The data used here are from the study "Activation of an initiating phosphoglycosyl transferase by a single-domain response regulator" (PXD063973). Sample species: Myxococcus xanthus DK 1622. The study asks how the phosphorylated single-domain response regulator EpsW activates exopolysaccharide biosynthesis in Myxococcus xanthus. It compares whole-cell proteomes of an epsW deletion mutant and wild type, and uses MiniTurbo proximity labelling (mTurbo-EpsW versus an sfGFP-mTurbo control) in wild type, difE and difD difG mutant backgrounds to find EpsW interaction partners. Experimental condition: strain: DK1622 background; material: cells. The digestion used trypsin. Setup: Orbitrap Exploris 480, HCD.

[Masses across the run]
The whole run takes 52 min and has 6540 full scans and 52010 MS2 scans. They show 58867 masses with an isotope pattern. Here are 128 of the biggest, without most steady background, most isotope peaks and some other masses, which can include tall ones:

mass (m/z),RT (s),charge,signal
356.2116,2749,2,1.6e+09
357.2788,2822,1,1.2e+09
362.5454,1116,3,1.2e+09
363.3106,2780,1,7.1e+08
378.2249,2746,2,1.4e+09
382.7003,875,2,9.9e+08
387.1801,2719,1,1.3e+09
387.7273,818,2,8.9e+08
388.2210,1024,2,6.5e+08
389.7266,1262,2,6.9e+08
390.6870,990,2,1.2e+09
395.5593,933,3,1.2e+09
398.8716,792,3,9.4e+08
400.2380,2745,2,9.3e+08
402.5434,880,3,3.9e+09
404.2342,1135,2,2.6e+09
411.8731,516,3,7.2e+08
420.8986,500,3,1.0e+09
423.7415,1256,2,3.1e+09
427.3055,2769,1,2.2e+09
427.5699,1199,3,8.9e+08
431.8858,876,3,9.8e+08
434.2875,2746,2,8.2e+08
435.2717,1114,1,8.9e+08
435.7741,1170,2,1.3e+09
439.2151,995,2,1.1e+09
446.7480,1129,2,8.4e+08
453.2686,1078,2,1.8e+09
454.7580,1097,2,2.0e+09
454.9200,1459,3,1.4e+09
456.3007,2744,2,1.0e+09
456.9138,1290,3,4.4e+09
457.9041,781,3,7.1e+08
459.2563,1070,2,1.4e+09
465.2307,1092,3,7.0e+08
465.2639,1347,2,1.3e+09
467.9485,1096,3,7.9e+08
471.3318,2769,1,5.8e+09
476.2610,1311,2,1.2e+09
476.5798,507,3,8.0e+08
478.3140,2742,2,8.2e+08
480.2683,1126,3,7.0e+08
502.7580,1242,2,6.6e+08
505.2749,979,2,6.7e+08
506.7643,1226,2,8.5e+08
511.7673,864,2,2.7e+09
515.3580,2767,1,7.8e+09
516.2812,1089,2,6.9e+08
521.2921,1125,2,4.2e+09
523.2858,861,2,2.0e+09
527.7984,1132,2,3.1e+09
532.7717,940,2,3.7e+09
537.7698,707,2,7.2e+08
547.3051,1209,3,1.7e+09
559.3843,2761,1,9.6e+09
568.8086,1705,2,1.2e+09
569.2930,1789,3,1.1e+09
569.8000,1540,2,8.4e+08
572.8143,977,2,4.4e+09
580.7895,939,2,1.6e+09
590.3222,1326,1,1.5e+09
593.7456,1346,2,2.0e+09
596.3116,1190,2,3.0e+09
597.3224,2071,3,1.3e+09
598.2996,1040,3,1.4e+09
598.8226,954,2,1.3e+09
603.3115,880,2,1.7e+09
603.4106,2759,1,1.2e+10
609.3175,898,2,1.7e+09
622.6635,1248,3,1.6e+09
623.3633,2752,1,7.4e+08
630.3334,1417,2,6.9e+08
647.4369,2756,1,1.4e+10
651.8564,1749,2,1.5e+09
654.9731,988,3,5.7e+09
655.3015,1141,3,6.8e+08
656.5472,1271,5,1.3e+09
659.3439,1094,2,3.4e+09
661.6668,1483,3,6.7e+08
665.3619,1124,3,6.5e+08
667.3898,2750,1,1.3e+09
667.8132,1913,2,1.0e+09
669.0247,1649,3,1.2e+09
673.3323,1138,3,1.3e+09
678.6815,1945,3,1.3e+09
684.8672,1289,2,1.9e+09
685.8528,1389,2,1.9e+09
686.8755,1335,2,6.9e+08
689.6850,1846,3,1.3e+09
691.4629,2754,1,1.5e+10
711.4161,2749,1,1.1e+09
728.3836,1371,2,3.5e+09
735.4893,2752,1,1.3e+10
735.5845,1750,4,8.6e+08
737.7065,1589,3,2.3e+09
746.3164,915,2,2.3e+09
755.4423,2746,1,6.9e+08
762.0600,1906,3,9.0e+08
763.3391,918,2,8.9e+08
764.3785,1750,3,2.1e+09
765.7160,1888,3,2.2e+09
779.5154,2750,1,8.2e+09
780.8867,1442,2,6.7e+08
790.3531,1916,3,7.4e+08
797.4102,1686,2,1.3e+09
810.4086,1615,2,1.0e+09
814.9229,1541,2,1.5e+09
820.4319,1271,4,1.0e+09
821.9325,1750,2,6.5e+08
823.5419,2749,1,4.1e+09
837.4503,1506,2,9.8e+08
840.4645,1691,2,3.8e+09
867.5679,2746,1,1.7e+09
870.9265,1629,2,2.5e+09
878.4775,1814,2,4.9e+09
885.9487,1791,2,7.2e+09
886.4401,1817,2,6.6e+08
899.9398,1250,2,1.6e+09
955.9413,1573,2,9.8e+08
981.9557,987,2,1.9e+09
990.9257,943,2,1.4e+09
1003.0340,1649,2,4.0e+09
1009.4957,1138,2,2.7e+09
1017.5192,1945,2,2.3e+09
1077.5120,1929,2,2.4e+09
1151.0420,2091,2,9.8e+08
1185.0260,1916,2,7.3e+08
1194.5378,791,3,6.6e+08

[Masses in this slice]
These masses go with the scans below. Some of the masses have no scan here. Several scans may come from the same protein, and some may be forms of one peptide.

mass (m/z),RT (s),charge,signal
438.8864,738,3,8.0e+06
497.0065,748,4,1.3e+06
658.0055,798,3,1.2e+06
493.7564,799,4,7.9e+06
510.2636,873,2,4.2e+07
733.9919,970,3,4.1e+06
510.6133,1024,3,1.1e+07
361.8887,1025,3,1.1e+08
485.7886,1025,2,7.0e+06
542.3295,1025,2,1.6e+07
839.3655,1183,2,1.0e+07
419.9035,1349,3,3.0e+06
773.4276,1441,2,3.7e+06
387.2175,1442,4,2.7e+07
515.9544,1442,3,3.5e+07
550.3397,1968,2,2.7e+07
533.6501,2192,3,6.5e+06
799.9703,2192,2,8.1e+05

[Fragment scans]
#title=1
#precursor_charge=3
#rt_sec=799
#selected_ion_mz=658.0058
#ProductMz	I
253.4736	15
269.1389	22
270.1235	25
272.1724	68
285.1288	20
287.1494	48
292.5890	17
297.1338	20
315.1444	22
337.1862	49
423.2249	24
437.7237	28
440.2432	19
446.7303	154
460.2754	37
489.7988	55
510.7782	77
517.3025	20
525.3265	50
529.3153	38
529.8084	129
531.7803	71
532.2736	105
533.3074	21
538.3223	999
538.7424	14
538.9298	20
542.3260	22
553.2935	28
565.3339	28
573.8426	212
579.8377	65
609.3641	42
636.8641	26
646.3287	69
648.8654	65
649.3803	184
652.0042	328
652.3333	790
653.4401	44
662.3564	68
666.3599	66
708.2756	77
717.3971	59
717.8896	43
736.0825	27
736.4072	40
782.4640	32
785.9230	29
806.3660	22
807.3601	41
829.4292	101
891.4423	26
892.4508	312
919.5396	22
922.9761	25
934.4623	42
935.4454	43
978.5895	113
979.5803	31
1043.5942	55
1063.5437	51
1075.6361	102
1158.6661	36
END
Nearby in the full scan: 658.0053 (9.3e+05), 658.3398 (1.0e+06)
Peak assignments: 652.3333 prec-NH3+++, 652.0042 prec-H2O+++, 892.4508 y7, 446.7303 y7++, 532.2736 b9-NH3++, 829.4292 y14++, 708.2756 b6-NH3, 510.7782 y8++, 531.7803 b9-H2O++, 666.3599 y5, 717.3971 y12++, 1063.5437 b9-NH3, 287.1494 a2, 935.4454 b8-NH3, 934.4623 b8-H2O, 785.9230 y13++, 437.7237 y7-H2O++, 553.2935 y14+++, 270.1235 b4++, 806.3660 b7-H2O, 315.1444 b2, 297.1338 b2-H2O
Top hit: QWSHGEVKKPETINYR
P(correct): 0.90
From: DNA-directed RNA polymerase subunit beta' (rpoC, Q1D7U2)

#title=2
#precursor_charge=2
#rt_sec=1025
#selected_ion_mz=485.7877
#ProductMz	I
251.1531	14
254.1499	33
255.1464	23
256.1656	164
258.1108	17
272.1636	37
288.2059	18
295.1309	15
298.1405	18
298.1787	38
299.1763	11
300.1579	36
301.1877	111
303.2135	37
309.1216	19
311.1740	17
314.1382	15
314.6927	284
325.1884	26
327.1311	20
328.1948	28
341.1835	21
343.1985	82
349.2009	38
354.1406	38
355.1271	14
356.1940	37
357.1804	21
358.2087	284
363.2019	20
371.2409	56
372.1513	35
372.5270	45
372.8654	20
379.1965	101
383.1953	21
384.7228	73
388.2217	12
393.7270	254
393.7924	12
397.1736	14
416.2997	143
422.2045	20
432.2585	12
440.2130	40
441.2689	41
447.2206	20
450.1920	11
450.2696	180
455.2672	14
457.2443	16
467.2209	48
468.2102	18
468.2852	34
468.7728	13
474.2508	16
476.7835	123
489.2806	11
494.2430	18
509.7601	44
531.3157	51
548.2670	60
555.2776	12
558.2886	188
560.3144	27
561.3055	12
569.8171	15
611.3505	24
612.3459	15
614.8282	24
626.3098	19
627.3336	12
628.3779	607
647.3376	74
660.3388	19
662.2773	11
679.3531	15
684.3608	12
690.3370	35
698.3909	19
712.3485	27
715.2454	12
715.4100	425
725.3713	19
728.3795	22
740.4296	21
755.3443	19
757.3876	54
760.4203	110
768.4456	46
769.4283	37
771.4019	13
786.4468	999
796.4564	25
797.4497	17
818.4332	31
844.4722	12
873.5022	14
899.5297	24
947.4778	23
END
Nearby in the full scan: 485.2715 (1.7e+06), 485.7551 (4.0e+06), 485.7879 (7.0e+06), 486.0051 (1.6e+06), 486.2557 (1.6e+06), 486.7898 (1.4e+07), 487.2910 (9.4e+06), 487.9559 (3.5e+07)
Peak assignments: 786.4468 y7, 628.3779 y5, 715.4100 y6, 314.6927 y5++, 358.2087 y6++, 393.7270 y7++, 450.2696 y8++, 256.1656 b3, 416.2997 y3, 476.7835 prec-H2O++, 343.1985 b4, 384.7228 y7-H2O++, 441.2689 y8-H2O++, 349.2009 y6-H2O++, 325.1884 b4-H2O, 796.4564 b8, 899.5297 y8, 611.3505 y5-NH3, 341.1835 internal-PDK, 288.2059 y2, 555.2776 b6
Top hit: ALASPDKIR
P(correct): 0.99
From: DNA-directed RNA polymerase subunit beta' (rpoC, Q1D7U2)

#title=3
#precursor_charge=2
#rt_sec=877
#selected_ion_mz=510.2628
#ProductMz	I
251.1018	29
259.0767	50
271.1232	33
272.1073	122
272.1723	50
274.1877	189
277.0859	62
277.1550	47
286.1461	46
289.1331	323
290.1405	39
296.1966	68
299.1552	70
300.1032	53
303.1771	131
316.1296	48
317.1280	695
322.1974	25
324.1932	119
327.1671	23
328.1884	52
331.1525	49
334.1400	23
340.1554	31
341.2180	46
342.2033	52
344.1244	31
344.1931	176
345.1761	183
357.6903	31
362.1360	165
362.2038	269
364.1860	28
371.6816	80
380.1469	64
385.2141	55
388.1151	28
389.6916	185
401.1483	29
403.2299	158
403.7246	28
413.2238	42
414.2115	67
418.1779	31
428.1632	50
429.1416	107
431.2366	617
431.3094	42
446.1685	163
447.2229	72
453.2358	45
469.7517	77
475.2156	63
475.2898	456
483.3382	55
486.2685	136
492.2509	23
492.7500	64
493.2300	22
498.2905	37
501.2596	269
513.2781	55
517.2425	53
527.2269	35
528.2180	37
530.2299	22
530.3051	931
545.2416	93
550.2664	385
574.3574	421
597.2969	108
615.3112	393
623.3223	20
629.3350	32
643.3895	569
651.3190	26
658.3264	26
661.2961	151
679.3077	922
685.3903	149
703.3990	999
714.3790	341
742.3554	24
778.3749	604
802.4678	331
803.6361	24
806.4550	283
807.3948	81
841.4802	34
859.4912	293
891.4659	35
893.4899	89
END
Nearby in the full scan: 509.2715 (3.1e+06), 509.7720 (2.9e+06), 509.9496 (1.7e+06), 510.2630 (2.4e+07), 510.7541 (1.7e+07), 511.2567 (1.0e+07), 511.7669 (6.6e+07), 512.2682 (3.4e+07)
Peak assignments: 703.3990 y6, 317.1280 b3, 475.2898 y4, 574.3574 y5, 802.4678 y7, 289.1331 a3, 859.4912 y8, 501.2596 prec-H2O++, 362.2038 y3, 345.1761 y3-NH3, 344.1931 y3-H2O, 446.1685 b4, 685.3903 y6-H2O, 324.1932 internal-EVI-H2O, 545.2416 b5, 517.2425 a5, 342.2033 internal-EVI, 328.1884 internal-VEV, 428.1632 b4-H2O, 341.2180 internal-VIQ, 527.2269 b5-H2O, 841.4802 y8-H2O, 418.1779 a4, 658.3264 b6
Top hit: C(+57.02)GVEVIQSK
P(correct): 0.99
From: DNA-directed RNA polymerase subunit beta' (rpoC, Q1D7U2)

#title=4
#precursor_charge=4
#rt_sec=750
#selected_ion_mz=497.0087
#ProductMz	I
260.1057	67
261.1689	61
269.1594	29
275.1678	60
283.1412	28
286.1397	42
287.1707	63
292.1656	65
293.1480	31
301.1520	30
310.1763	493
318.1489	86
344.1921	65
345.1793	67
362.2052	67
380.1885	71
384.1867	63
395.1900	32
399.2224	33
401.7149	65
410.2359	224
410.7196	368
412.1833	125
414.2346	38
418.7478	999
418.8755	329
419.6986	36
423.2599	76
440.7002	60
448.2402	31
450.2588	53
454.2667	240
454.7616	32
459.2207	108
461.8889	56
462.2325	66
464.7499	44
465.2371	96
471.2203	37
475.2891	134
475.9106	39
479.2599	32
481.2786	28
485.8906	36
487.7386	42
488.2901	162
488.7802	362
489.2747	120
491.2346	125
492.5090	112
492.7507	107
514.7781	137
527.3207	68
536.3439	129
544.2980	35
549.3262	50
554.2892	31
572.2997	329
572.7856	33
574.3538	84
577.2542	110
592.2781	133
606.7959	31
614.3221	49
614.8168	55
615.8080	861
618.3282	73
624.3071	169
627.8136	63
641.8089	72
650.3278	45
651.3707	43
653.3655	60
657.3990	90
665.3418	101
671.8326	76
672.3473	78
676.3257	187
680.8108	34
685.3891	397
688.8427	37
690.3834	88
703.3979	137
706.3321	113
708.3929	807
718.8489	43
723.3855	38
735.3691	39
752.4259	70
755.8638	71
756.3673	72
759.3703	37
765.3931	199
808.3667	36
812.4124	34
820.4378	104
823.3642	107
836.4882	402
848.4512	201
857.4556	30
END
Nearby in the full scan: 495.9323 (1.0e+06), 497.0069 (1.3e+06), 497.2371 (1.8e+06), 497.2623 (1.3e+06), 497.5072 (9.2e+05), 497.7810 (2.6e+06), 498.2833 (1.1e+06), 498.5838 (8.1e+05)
Compared with scan 3, the neutral mass is about 965.49 Da heavier. Recurring here: that scan's y3, y4, y5 and y6.
Peak assignments: 685.3891 y6-H2O, 703.3979 y6, 475.2891 y4, 592.2781 b10++, 706.3321 b12++, 492.5090 prec-H2O++++, 492.7507 prec-NH3++++, 574.3538 y5, 756.3673 b13++ isotope, 641.8089 b11++, 755.8638 b13++, 362.2052 y3, 345.1793 y3-NH3, 344.1921 y3-H2O, 275.1678 b5++, 450.2588 b4, 549.3262 b5, 718.8489 y12++, 471.2203 b12+++, 759.3703 y13-H2O++, 419.6986 b7++, 812.4124 b14++, 395.1900 b10+++
Top hit: HRGVVC(+57.02)EKC(+57.02)GVEVIQSK
P(correct): 0.99
From: DNA-directed RNA polymerase subunit beta' (rpoC, Q1D7U2)

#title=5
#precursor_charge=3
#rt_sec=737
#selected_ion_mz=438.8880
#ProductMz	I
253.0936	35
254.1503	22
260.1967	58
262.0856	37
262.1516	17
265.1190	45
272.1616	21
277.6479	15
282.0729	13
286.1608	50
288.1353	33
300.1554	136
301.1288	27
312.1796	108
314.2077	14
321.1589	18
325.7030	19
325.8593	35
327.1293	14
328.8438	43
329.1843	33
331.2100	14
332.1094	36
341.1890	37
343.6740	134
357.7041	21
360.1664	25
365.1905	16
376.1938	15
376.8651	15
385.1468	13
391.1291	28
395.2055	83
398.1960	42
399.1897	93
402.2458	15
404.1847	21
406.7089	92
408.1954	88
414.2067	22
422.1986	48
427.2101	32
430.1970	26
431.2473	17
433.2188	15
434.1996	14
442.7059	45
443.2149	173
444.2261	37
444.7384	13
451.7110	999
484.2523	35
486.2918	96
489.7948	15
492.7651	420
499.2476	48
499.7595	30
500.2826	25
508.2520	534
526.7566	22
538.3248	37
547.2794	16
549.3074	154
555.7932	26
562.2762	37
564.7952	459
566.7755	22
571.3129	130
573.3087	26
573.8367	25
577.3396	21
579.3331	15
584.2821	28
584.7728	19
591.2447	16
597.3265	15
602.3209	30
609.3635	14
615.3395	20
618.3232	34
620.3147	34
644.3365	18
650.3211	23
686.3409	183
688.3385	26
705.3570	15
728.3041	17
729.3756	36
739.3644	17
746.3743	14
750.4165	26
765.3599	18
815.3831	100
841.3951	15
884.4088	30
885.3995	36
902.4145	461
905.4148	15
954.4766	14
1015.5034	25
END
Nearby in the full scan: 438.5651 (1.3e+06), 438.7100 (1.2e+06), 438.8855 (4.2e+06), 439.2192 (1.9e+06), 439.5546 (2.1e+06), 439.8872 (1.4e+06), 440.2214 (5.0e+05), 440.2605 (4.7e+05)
Peak assignments: 451.7110 y7++, 508.2520 y8++, 902.4145 y7, 564.7952 y9++, 686.3409 y5, 443.2149 y3, 300.1554 b3, 343.6740 y5++, 571.3129 y4, 312.1796 y2, 815.3831 y6, 399.1897 y6-H2O++, 408.1954 y6++, 286.1608 y4++, 499.2476 y8-H2O++, 442.7059 y7-H2O++, 332.1094 internal-SED, 620.3147 y10-H2O++, 884.4088 y7-H2O, 555.7932 y9-H2O++, 1015.5034 y8, 272.1616 a3, 277.6479 y4-NH3++, 376.8651 y9+++, 314.2077 internal-LIS
Top hit: GELISEDKMHR
P(correct): 0.99
From: DNA-directed RNA polymerase subunit beta' (rpoC, Q1D7U2)
Further peaks fit a co-eluting peptide: M(+15.99)NEPEIK, charge 2, m/z 438.71; its peaks: 260.1967 y2, 262.0856 b2, 391.1291 b3, 486.2918 y4, 615.3395 y5, 729.3756 y6

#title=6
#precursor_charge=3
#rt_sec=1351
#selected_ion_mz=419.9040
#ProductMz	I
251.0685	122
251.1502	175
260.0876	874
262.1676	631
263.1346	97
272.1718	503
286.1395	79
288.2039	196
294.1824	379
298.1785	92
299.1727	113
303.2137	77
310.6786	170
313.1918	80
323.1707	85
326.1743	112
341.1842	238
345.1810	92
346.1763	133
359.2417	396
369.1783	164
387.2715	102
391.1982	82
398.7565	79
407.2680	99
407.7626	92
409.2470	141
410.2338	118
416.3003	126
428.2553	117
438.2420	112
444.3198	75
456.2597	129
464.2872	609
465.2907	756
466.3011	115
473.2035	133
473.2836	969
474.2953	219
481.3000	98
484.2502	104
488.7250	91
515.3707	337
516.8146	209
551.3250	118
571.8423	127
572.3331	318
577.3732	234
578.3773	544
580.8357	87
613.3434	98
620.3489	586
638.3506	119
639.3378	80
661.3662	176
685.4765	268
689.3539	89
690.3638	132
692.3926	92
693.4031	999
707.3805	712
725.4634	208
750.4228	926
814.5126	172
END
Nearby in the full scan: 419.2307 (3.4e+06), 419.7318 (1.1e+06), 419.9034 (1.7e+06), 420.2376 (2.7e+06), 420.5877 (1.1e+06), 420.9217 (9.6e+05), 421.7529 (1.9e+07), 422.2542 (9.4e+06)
Peak assignments: 473.2836 y4, 707.3805 y6, 620.3489 y5, 359.2417 y3, 341.1842 b3, 288.2039 y2, 310.6786 y5++, 690.3638 y6-NH3, 456.2597 y4-NH3, 638.3506 b6, 551.3250 b5, 299.1727 internal-NAI, 438.2420 b4, 326.1743 internal-DPL, 298.1785 internal-PLS, 580.8357 y10++, 323.1707 b3-H2O, 313.1918 a3
Top hit: PKDPLSFNAIR
P(correct): 0.99
From: DNA-directed RNA polymerase subunit beta' (rpoC, Q1D7U2)

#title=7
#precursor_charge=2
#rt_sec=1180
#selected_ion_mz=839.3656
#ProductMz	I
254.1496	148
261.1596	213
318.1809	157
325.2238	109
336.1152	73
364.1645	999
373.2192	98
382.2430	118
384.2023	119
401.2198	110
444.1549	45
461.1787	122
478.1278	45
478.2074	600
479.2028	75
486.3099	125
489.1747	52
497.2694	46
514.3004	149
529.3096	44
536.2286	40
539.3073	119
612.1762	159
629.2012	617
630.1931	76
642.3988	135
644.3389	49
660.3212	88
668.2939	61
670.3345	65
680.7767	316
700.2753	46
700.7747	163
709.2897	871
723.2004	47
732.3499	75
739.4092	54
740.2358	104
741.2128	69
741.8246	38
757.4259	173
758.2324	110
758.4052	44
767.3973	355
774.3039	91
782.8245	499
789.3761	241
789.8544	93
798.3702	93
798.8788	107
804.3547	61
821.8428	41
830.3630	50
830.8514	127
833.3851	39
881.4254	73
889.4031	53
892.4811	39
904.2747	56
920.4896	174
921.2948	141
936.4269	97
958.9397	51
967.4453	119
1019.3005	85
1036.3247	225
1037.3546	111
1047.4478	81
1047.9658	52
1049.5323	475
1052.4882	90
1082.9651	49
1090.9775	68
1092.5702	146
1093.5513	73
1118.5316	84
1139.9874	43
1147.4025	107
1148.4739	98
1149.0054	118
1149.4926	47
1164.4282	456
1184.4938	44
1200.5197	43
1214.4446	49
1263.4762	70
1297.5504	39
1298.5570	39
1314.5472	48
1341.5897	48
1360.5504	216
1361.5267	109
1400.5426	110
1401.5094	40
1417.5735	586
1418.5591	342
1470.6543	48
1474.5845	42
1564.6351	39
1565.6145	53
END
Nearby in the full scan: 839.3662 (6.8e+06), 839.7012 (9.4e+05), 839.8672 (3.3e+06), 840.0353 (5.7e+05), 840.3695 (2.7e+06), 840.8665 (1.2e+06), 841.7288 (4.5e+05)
Peak assignments: 364.1645 y3, 709.2897 y12++, 629.2012 y5, 478.2074 y4, 1417.5735 y12, 782.8245 y13++, 1049.5323 b9, 1164.4282 y9, 680.7767 y11++, 1036.3247 y8, 1360.5504 y11, 261.1596 b2, 920.4896 b8, 757.4259 b7, 700.7747 y12-NH3++, 612.1762 y5-NH3, 318.1809 b3, 514.3004 b5, 254.1496 internal-GPV, 921.2948 y7, 642.3988 b6, 830.8514 prec-NH3++, 486.3099 a5, 461.1787 y4-NH3, 382.2430 internal-GPVK, 758.2324 y6, 1400.5426 y12-NH3, 401.2198 internal-FGPV, 325.2238 internal-PVK, 1147.4025 y9-NH3, 740.2358 y6-H2O, 774.3039 y13-NH3++, 1019.3005 y8-NH3, 1263.4762 y10, 741.2128 y6-NH3, 904.2747 y7-NH3, 739.4092 b7-H2O, 830.3630 prec-H2O++, 1314.5472 b11, 700.2753 y12-H2O++, 1200.5197 b10, 1474.5845 b12, 1298.5570 b11-NH3 isotope, 1564.6351 y13, 1297.5504 b11-NH3
Top hit: IFGPVKDYEC(+47.98)NC(+57.02)GK
P(correct): 0.90
From: DNA-directed RNA polymerase subunit beta' (rpoC, Q1D7U2)

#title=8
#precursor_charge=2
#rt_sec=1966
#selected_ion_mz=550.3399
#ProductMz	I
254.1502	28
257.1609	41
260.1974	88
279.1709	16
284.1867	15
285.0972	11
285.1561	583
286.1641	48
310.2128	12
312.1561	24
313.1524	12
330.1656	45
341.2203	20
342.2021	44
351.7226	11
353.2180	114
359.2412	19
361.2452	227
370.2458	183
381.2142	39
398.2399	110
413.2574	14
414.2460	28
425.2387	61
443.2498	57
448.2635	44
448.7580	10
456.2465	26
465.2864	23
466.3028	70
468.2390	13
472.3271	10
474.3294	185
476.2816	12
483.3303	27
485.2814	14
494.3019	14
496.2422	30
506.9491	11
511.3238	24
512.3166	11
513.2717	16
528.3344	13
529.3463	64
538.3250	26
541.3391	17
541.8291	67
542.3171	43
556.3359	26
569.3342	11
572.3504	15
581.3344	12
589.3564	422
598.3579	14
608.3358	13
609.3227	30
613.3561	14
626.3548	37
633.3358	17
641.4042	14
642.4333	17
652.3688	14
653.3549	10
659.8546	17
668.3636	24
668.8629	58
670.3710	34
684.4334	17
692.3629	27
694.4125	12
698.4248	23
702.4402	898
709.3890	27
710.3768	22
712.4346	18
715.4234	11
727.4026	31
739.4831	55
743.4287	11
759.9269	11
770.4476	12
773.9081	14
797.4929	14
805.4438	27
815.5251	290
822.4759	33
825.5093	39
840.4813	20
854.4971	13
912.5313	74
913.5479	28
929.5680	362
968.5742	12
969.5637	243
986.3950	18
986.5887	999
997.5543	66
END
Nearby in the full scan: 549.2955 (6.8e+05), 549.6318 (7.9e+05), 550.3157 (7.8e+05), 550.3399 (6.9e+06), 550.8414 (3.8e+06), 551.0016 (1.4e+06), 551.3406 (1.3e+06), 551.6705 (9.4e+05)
Peak assignments: 986.5887 y9, 702.4402 y6, 285.1561 b3, 589.3564 y5, 929.5680 y8, 815.5251 y7, 969.5637 y9-NH3, 361.2452 y3, 474.3294 y4, 370.2458 a4, 398.2399 b4, 260.1974 y2, 541.8291 prec-NH3++, 443.2498 internal-LDIT, 330.1656 internal-DIT, 342.2021 internal-LLD, 257.1609 a3, 381.2142 b4-NH3, 626.3548 b6, 822.4759 b8-H2O, 609.3227 b6-NH3, 483.3303 a5, 456.2465 internal-NLLD, 312.1561 internal-DIT-H2O, 511.3238 b5, 465.2864 y8++, 341.2203 internal-NLL, 840.4813 b8, 684.4334 y6-H2O, 541.3391 prec-H2O++, 485.2814 y9-NH3++, 598.3579 a6, 494.3019 b5-NH3, 608.3358 b6-H2O, 968.5742 y9-H2O, 351.7226 y6++
Top hit: IGNLLDITLK
P(correct): 0.99
From: DNA-directed RNA polymerase subunit beta' (rpoC, Q1D7U2)

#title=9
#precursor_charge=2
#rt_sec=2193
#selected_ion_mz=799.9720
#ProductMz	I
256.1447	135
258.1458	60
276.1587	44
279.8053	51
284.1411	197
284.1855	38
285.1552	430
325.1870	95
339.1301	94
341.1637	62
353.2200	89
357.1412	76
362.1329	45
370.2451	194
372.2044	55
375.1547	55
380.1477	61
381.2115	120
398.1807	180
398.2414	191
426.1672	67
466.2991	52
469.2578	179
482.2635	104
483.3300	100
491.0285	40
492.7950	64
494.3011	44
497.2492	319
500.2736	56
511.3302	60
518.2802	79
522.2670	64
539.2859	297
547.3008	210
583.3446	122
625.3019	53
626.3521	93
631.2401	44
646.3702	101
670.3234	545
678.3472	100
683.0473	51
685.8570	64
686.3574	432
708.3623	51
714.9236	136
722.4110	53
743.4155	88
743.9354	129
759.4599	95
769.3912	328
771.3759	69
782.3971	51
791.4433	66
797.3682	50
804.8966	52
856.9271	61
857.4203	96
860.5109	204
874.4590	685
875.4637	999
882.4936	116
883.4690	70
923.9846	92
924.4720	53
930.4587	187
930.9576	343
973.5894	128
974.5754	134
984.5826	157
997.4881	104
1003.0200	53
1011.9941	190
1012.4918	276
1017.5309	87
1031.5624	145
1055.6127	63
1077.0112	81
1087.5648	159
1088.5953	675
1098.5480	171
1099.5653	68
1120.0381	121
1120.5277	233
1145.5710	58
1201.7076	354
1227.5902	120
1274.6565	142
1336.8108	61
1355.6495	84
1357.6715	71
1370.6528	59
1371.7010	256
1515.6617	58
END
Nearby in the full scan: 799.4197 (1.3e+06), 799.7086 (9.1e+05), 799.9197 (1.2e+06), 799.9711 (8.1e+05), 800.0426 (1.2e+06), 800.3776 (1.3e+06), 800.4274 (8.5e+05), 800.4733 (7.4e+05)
Compared with scan 8, this peptide measures about 499.26 Da heavier. Shared peaks include that scan's b3, b4, b5 and b6. Moved by the same mass, divided by the ion's charge: scan 8's y2 to 759.4599 (y6 here), y3 to 860.5109 (y7 here), y4 to 973.5894 (y8 here), y6 to 1201.7076 (y10 here), y8++ to 714.9236 (y12++ here).
Peak assignments: 285.1552 b3, 1201.7076 y10, 860.5109 y7, 370.2451 a4, 398.2414 b4, 714.9236 y12++, 973.5894 y8, 381.2115 b4-NH3, 646.3702 y5, 483.3300 a5, 759.4599 y6, 626.3521 b6, 743.4155 y13++, 518.2802 y4, 791.4433 prec-NH3++, 258.1458 y2-H2O, 511.3302 b5, 500.2736 y4-H2O, 722.4110 b7-NH3, 494.3011 b5-NH3, 276.1587 y2
Top hit: IGNLLDITLKELEK
P(correct): 0.99
From: DNA-directed RNA polymerase subunit beta' (rpoC, Q1D7U2)

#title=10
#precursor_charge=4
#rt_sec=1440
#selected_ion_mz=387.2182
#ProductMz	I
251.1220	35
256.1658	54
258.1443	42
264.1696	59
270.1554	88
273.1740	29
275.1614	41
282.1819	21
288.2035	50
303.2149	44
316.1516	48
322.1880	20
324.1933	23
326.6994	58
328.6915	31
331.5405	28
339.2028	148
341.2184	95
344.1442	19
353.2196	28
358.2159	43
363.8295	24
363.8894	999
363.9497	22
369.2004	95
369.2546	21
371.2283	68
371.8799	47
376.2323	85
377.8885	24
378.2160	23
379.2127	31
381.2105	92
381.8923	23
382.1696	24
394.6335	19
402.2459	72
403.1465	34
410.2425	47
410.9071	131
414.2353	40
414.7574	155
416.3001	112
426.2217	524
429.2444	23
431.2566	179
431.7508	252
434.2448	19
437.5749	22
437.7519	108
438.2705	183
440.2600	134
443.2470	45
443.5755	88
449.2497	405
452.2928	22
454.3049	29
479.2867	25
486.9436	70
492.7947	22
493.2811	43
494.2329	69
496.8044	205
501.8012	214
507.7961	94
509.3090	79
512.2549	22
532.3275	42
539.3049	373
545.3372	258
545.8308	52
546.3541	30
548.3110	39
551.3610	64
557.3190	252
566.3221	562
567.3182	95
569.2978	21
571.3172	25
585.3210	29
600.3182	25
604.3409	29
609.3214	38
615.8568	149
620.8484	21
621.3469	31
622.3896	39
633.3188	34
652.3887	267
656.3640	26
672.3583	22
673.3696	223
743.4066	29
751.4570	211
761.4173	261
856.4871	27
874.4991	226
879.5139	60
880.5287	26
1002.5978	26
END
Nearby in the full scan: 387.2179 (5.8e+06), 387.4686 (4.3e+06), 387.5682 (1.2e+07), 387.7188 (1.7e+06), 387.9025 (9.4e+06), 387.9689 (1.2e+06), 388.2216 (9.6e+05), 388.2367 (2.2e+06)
Peak assignments: 566.3221 y9++, 449.2497 y11+++, 761.4173 y6, 545.3372 y4, 557.3190 y9-H2O++, 874.4991 y7, 673.3696 y11++, 501.8012 y8++, 615.8568 y10++, 410.9071 y10+++, 416.3001 y3, 437.7519 y7++, 381.2105 y6++, 486.9436 y12+++, 371.2283 internal-EKL, 264.1696 y4-H2O++, 316.1516 b3, 303.2149 y2, 493.2811 y8-NH3++, 328.6915 y5-H2O++, 273.1740 y4++, 743.4066 y6-H2O, 353.2196 internal-EKL-H2O, 856.4871 y7-H2O, 1002.5978 y8, 377.8885 y9+++, 429.2444 y7-NH3++, 672.3583 b6, 492.7947 y8-H2O++, 344.1442 internal-DVE
Top hit: SLDVEKLSEELRK
P(correct): 0.99
From: DNA-directed RNA polymerase subunit beta' (rpoC, Q1D7U2)
Further peaks fit a co-eluting peptide: APLQVLLGHGR, charge 3, m/z 387.57; its peaks: 282.1819 b3, 369.2004 y3, 410.2425 b4, 426.2217 y4, 509.3090 b5, 539.3049 y5, 622.3896 b6, 652.3887 y6, 751.4570 y7, 879.5139 y8

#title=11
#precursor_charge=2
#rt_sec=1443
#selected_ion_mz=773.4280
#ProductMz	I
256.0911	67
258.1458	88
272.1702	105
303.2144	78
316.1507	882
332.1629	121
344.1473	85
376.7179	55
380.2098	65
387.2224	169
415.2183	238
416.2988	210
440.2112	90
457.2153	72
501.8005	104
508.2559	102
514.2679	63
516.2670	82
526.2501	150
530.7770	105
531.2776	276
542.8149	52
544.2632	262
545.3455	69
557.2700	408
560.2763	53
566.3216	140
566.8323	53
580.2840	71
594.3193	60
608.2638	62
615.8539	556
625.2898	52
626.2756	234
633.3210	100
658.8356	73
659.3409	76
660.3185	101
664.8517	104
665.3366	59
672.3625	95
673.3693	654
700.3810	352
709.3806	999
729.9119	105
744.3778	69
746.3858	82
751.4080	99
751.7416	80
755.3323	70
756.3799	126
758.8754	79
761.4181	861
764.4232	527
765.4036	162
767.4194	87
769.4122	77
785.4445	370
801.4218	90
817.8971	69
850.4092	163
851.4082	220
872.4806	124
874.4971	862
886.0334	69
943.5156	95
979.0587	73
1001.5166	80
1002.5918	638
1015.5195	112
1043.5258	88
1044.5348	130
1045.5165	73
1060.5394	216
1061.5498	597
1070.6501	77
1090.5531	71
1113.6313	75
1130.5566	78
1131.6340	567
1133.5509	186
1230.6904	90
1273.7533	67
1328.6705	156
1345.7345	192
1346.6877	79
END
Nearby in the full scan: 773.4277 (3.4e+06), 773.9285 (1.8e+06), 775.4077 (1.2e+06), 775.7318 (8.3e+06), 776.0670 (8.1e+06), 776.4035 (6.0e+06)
The same neutral mass as scan 10, at another charge and at about the same time. Recurring here: scan 10's y4, y6, y7, y8, y8++, y9++, y10++ and y11++.
Peak assignments: 316.1507 b3, 874.4971 y7, 761.4181 y6, 673.3693 y11++, 1002.5918 y8, 1131.6340 y9, 615.8539 y10++, 764.4232 prec-H2O++, 557.2700 b10-NH3++, 785.4445 b7, 700.3810 b12++, 544.2632 b5, 415.2183 b4, 416.2988 y3, 1345.7345 y11, 387.2224 a4, 526.2501 b5-H2O, 566.3216 y9++, 872.4806 b8, 729.9119 y12++, 664.8517 y11-NH3++, 501.8005 y8++, 672.3625 b6, 1230.6904 y10, 258.1458 internal-EK, 767.4194 b7-H2O, 344.1473 internal-DVE, 516.2670 a5, 1001.5166 b9, 303.2144 y2, 1130.5566 b10, 1113.6313 y9-H2O, 545.3455 y4, 744.3778 y6-NH3
Top hit: SLDVEKLSEELRK
P(correct): 0.99
From: DNA-directed RNA polymerase subunit beta' (rpoC, Q1D7U2)

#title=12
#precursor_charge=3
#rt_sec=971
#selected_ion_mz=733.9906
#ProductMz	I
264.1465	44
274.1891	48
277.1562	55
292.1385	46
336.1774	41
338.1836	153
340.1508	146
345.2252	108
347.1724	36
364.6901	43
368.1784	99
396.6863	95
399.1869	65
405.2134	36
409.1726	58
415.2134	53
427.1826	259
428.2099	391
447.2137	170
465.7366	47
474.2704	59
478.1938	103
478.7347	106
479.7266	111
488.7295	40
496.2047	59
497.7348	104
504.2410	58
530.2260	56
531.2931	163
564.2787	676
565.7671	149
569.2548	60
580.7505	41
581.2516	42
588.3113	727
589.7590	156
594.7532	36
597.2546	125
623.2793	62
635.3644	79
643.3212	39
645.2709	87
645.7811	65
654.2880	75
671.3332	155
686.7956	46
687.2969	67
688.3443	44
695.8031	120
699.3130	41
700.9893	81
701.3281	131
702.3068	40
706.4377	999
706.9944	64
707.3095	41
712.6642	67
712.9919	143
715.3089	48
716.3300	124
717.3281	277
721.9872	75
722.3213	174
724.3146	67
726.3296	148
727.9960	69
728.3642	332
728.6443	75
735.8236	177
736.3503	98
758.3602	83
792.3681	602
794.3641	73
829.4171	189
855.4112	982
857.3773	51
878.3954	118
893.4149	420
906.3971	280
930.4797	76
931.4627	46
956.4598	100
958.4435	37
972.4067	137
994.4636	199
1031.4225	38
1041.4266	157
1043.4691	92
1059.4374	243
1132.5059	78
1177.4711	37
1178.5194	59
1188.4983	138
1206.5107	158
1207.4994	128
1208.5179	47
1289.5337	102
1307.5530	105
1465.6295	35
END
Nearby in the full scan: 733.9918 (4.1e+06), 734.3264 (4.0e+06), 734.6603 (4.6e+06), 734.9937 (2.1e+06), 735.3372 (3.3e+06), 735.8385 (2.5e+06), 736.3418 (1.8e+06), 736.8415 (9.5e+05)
Peak assignments: 588.3113 y6, 792.3681 y8, 893.4149 y9, 717.3281 y7-H2O, 1059.4374 b9, 994.4636 y10, 829.4171 y9-CH4SO, 447.2137 y9++, 531.2931 y5, 1206.5107 b10, 1041.4266 b9-H2O, 1188.4983 b10-H2O, 972.4067 b8, 695.8031 b12-H2O++, 345.2252 y3, 1307.5530 b11, 497.7348 y10++, 478.1938 b8-NH3++, 1289.5337 b11-H2O, 368.1784 y7++, 396.6863 y8++, 645.2709 b11-H2O++, 654.2880 b11++, 727.9960 prec-H2O+++, 724.3146 b13-H2O++, 712.6642 prec-CH4SO+++, 474.2704 y4, 1178.5194 a10, 530.2260 b9++, 277.1562 b2, 415.2134 y9-CH4SO++, 857.3773 b7, 274.1891 y2, 465.7366 y10-CH4SO++, 364.6901 y8-CH4SO++, 336.1774 y7-CH4SO++, 488.7295 y10-H2O++, 594.7532 b10-H2O++, 405.2134 b3, 1465.6295 b13
Top hit: LYQEHGEDSFTTGM(+15.99)GGEAVR
P(correct): 0.99
From: DNA-directed RNA polymerase subunit beta' (rpoC, Q1D7U2)

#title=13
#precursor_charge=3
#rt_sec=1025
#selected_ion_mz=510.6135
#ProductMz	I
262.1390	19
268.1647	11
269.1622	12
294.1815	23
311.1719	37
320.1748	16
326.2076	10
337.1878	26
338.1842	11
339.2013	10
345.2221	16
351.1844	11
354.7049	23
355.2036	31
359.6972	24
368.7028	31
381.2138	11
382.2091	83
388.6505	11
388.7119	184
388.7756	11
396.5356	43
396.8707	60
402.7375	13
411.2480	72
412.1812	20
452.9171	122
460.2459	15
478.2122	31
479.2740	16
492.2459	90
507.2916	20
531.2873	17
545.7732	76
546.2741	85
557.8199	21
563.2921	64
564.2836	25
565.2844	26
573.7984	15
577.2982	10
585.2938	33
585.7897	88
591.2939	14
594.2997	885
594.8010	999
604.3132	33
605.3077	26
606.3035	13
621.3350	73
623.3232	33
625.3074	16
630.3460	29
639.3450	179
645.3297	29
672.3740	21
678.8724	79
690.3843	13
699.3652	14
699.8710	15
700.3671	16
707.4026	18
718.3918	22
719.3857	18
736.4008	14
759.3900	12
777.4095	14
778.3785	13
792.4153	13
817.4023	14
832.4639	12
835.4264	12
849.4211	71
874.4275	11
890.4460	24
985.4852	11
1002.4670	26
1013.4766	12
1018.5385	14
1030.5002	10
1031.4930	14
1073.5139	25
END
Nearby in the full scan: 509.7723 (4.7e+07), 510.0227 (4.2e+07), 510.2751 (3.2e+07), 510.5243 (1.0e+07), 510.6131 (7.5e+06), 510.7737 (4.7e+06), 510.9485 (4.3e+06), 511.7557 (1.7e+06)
Peak assignments: 452.9171 y12+++, 678.8724 y12++, 621.3350 y11-H2O++, 478.2122 y4, 630.3460 y11++, 565.2844 y10-NH3++, 890.4460 y8, 262.1390 y2, 573.7984 y10++, 591.2939 y5, 1018.5385 y9
Top hit: ATPLQKGELISEDK via the M+1 peak
P(correct): 0.90
From: DNA-directed RNA polymerase subunit beta' (rpoC, Q1D7U2)

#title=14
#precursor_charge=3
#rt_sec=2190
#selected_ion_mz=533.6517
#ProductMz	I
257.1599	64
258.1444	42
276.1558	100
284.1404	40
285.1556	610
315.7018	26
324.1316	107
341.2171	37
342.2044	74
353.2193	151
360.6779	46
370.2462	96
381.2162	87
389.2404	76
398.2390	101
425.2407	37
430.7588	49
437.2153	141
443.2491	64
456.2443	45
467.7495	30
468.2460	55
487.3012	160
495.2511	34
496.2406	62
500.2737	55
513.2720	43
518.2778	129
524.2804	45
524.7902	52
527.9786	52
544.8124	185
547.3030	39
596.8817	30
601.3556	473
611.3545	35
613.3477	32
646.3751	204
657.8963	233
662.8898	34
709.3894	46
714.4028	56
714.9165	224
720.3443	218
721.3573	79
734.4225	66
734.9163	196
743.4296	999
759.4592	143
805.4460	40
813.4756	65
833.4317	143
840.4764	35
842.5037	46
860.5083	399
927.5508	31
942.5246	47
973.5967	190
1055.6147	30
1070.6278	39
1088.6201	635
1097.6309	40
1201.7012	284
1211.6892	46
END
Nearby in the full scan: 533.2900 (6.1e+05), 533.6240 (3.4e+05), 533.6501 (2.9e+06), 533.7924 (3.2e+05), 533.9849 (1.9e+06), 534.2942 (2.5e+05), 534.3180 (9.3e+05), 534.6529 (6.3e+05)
The same neutral mass as scan 9, at another charge and at about the same time. Recurring here: scan 9's y4, y5, y6, y7, y8, y10, y12++ and y13++.
Peak assignments: 743.4296 y13++, 1088.6201 y9, 285.1556 b3, 601.3556 y10++, 860.5083 y7, 1201.7012 y10, 657.8963 y11++, 714.9165 y12++, 646.3751 y5, 734.9163 y13-NH3++, 973.5967 y8, 544.8124 y9++, 487.3012 y8++, 759.4592 y6, 518.2778 y4, 398.2390 b4, 276.1558 y2, 370.2462 a4, 381.2162 b4-NH3, 389.2404 y3, 342.2044 internal-LLD, 734.4225 y13-H2O++, 443.2491 internal-LDIT, 257.1599 a3, 500.2737 y4-H2O, 527.9786 prec-NH3+++, 430.7588 y7++, 842.5037 y7-H2O, 456.2443 internal-NLLD, 258.1444 y2-H2O, 341.2171 internal-NLL, 840.4764 b8
Top hit: IGNLLDITLKELEK
P(correct): 0.99
From: DNA-directed RNA polymerase subunit beta' (rpoC, Q1D7U2)

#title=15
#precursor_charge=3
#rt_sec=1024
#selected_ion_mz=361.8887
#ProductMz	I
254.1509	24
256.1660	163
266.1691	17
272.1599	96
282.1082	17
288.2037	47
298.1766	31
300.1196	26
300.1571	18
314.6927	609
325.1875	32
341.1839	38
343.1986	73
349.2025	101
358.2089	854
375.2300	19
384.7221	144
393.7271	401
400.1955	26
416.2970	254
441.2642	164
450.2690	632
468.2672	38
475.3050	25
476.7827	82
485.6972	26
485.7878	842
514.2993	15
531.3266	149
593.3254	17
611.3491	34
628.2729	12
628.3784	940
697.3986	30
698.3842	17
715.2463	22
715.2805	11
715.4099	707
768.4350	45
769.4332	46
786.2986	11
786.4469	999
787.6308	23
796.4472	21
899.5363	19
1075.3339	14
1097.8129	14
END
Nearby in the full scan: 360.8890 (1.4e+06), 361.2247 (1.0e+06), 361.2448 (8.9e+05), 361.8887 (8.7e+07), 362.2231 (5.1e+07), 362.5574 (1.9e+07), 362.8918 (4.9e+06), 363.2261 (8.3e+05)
Compared with scan 2, this peptide measures about 113.08 Da heavier. The two peak together, so the shorter may have broken off the longer in the ion source. The peaks in common include scan 2's y5, y5++, y6, y6++, y7, y7++, y8 and y8++.
Peak assignments: 786.4469 y7, 628.3784 y5, 358.2089 y6++, 485.7878 y9++, 715.4099 y6, 450.2690 y8++, 314.6927 y5++, 393.7271 y7++, 416.2970 y3, 441.2642 y8-H2O++, 256.1660 internal-ALA, 531.3266 y4, 384.7221 y7-H2O++, 349.2025 y6-H2O++, 272.1599 internal-LAS, 476.7827 y9-H2O++, 343.1986 internal-ALAS, 288.2037 y2, 768.4350 y7-H2O, 341.1839 internal-PDK, 611.3491 y5-NH3, 697.3986 y6-H2O, 300.1196 internal-SPD, 254.1509 internal-LAS-H2O, 899.5363 y8, 282.1082 internal-SPD-H2O, 698.3842 y6-NH3, 266.1691 y4++, 514.2993 y4-NH3
Top hit: IALASPDKIR
P(correct): 0.99
From: DNA-directed RNA polymerase subunit beta' (rpoC, Q1D7U2)

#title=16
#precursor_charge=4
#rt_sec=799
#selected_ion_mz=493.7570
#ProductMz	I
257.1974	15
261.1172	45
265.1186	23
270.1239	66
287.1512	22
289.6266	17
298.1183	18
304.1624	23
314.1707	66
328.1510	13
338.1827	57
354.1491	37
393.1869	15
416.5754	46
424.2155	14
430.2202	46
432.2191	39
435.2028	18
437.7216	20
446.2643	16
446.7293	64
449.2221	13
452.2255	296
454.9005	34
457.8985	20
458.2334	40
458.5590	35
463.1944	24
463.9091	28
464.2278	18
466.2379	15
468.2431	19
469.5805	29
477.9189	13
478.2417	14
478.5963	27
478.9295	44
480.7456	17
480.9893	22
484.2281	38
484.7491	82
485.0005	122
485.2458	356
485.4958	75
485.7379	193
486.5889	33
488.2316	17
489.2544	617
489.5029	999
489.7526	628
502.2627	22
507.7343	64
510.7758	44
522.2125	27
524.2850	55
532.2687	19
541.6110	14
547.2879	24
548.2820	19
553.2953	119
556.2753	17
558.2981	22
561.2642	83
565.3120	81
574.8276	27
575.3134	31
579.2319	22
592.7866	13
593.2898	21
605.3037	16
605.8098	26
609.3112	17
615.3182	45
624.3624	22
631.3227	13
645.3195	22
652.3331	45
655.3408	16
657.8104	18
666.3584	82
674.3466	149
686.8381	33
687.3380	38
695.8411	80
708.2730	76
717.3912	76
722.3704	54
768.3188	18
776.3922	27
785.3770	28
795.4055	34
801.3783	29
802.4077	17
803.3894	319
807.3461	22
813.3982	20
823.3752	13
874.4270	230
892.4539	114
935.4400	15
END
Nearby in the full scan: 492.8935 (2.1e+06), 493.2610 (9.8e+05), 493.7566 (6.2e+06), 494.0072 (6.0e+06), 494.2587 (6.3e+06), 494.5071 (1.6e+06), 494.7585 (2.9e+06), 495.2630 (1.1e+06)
The same neutral mass as scan 1, at another charge and at about the same time. The peaks in common include that scan's b4++, y5, y7, y7++, y8++, y12++ and y14+++.
Peak assignments: 489.5029 prec-NH3++++, 489.7526 prec-NH3++++ isotope, 489.2544 prec-H2O++++, 452.2255 y3, 553.2953 y14+++, 892.4539 y7, 666.3584 y5, 565.3120 y4, 695.8411 b12-NH3++, 717.3912 y12++, 708.2730 b6-NH3, 270.1239 b4++, 446.7293 y7++, 338.1827 y2, 524.2850 y13+++, 416.5754 y10+++, 261.1172 b4-H2O++, 615.3182 y15+++, 478.9295 y12+++ isotope, 510.7758 y8++, 354.1491 b6-H2O++, 795.4055 y6, 478.5963 y12+++, 574.8276 y9++, 522.2125 b4-NH3, 807.3461 b7-NH3, 624.3624 y10++, 502.2627 y8-NH3++, 579.2319 b5-NH3, 645.3195 b11-NH3++, 287.1512 a2, 437.7216 y7-H2O++, 548.2820 y4-NH3, 532.2687 b9-NH3++, 435.2028 y3-NH3, 298.1183 b2-NH3, 289.6266 b5-H2O++, 257.1974 internal-KK, 935.4400 b8-NH3, 328.1510 internal-PET
Top hit: QWSHGEVKKPETINYR
P(correct): 0.99
From: DNA-directed RNA polymerase subunit beta' (rpoC, Q1D7U2)
Further peaks fit a co-eluting peptide: IAELEQER, charge 2, m/z 494.26; its peaks: 304.1624 y2, 314.1707 b3, 432.2191 y3, 561.2642 y4, 674.3466 y5, 803.3894 y6, 813.3982 b7, 874.4270 y7

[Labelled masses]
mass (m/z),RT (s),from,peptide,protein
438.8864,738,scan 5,GELISEDKMHR,rpoC
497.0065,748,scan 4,HRGVVC(+57.02)EKC(+57.02)GVEVIQSK,rpoC
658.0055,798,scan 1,QWSHGEVKKPETINYR,rpoC
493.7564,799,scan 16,QWSHGEVKKPETINYR,rpoC
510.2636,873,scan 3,C(+57.02)GVEVIQSK,rpoC
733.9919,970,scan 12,LYQEHGEDSFTTGM(+15.99)GGEAVR,rpoC
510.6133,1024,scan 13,ATPLQKGELISEDK via the M+1 peak,rpoC
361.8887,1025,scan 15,IALASPDKIR,rpoC
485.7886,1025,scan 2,ALASPDKIR,rpoC
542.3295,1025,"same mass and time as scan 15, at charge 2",IALASPDKIR,rpoC
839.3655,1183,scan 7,IFGPVKDYEC(+47.98)NC(+57.02)GK,rpoC
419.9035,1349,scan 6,PKDPLSFNAIR,rpoC
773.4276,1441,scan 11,SLDVEKLSEELRK,rpoC
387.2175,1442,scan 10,SLDVEKLSEELRK,rpoC
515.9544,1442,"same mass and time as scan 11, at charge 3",SLDVEKLSEELRK,rpoC
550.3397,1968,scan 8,IGNLLDITLK,rpoC
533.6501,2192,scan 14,IGNLLDITLKELEK,rpoC
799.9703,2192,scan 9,IGNLLDITLKELEK,rpoC

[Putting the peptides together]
- Scans 1, 2, 3, 4, 5, 6, 7, 8, 9, 10, 11, 12, 13, 14, 15 and 16: 13 peptides of DNA-directed RNA polymerase subunit beta' (rpoC, Q1D7U2). These scans cover residues 11-47, 61-74, 80-96, 124-137, 151-187 and 192-204 of its 1403 residues.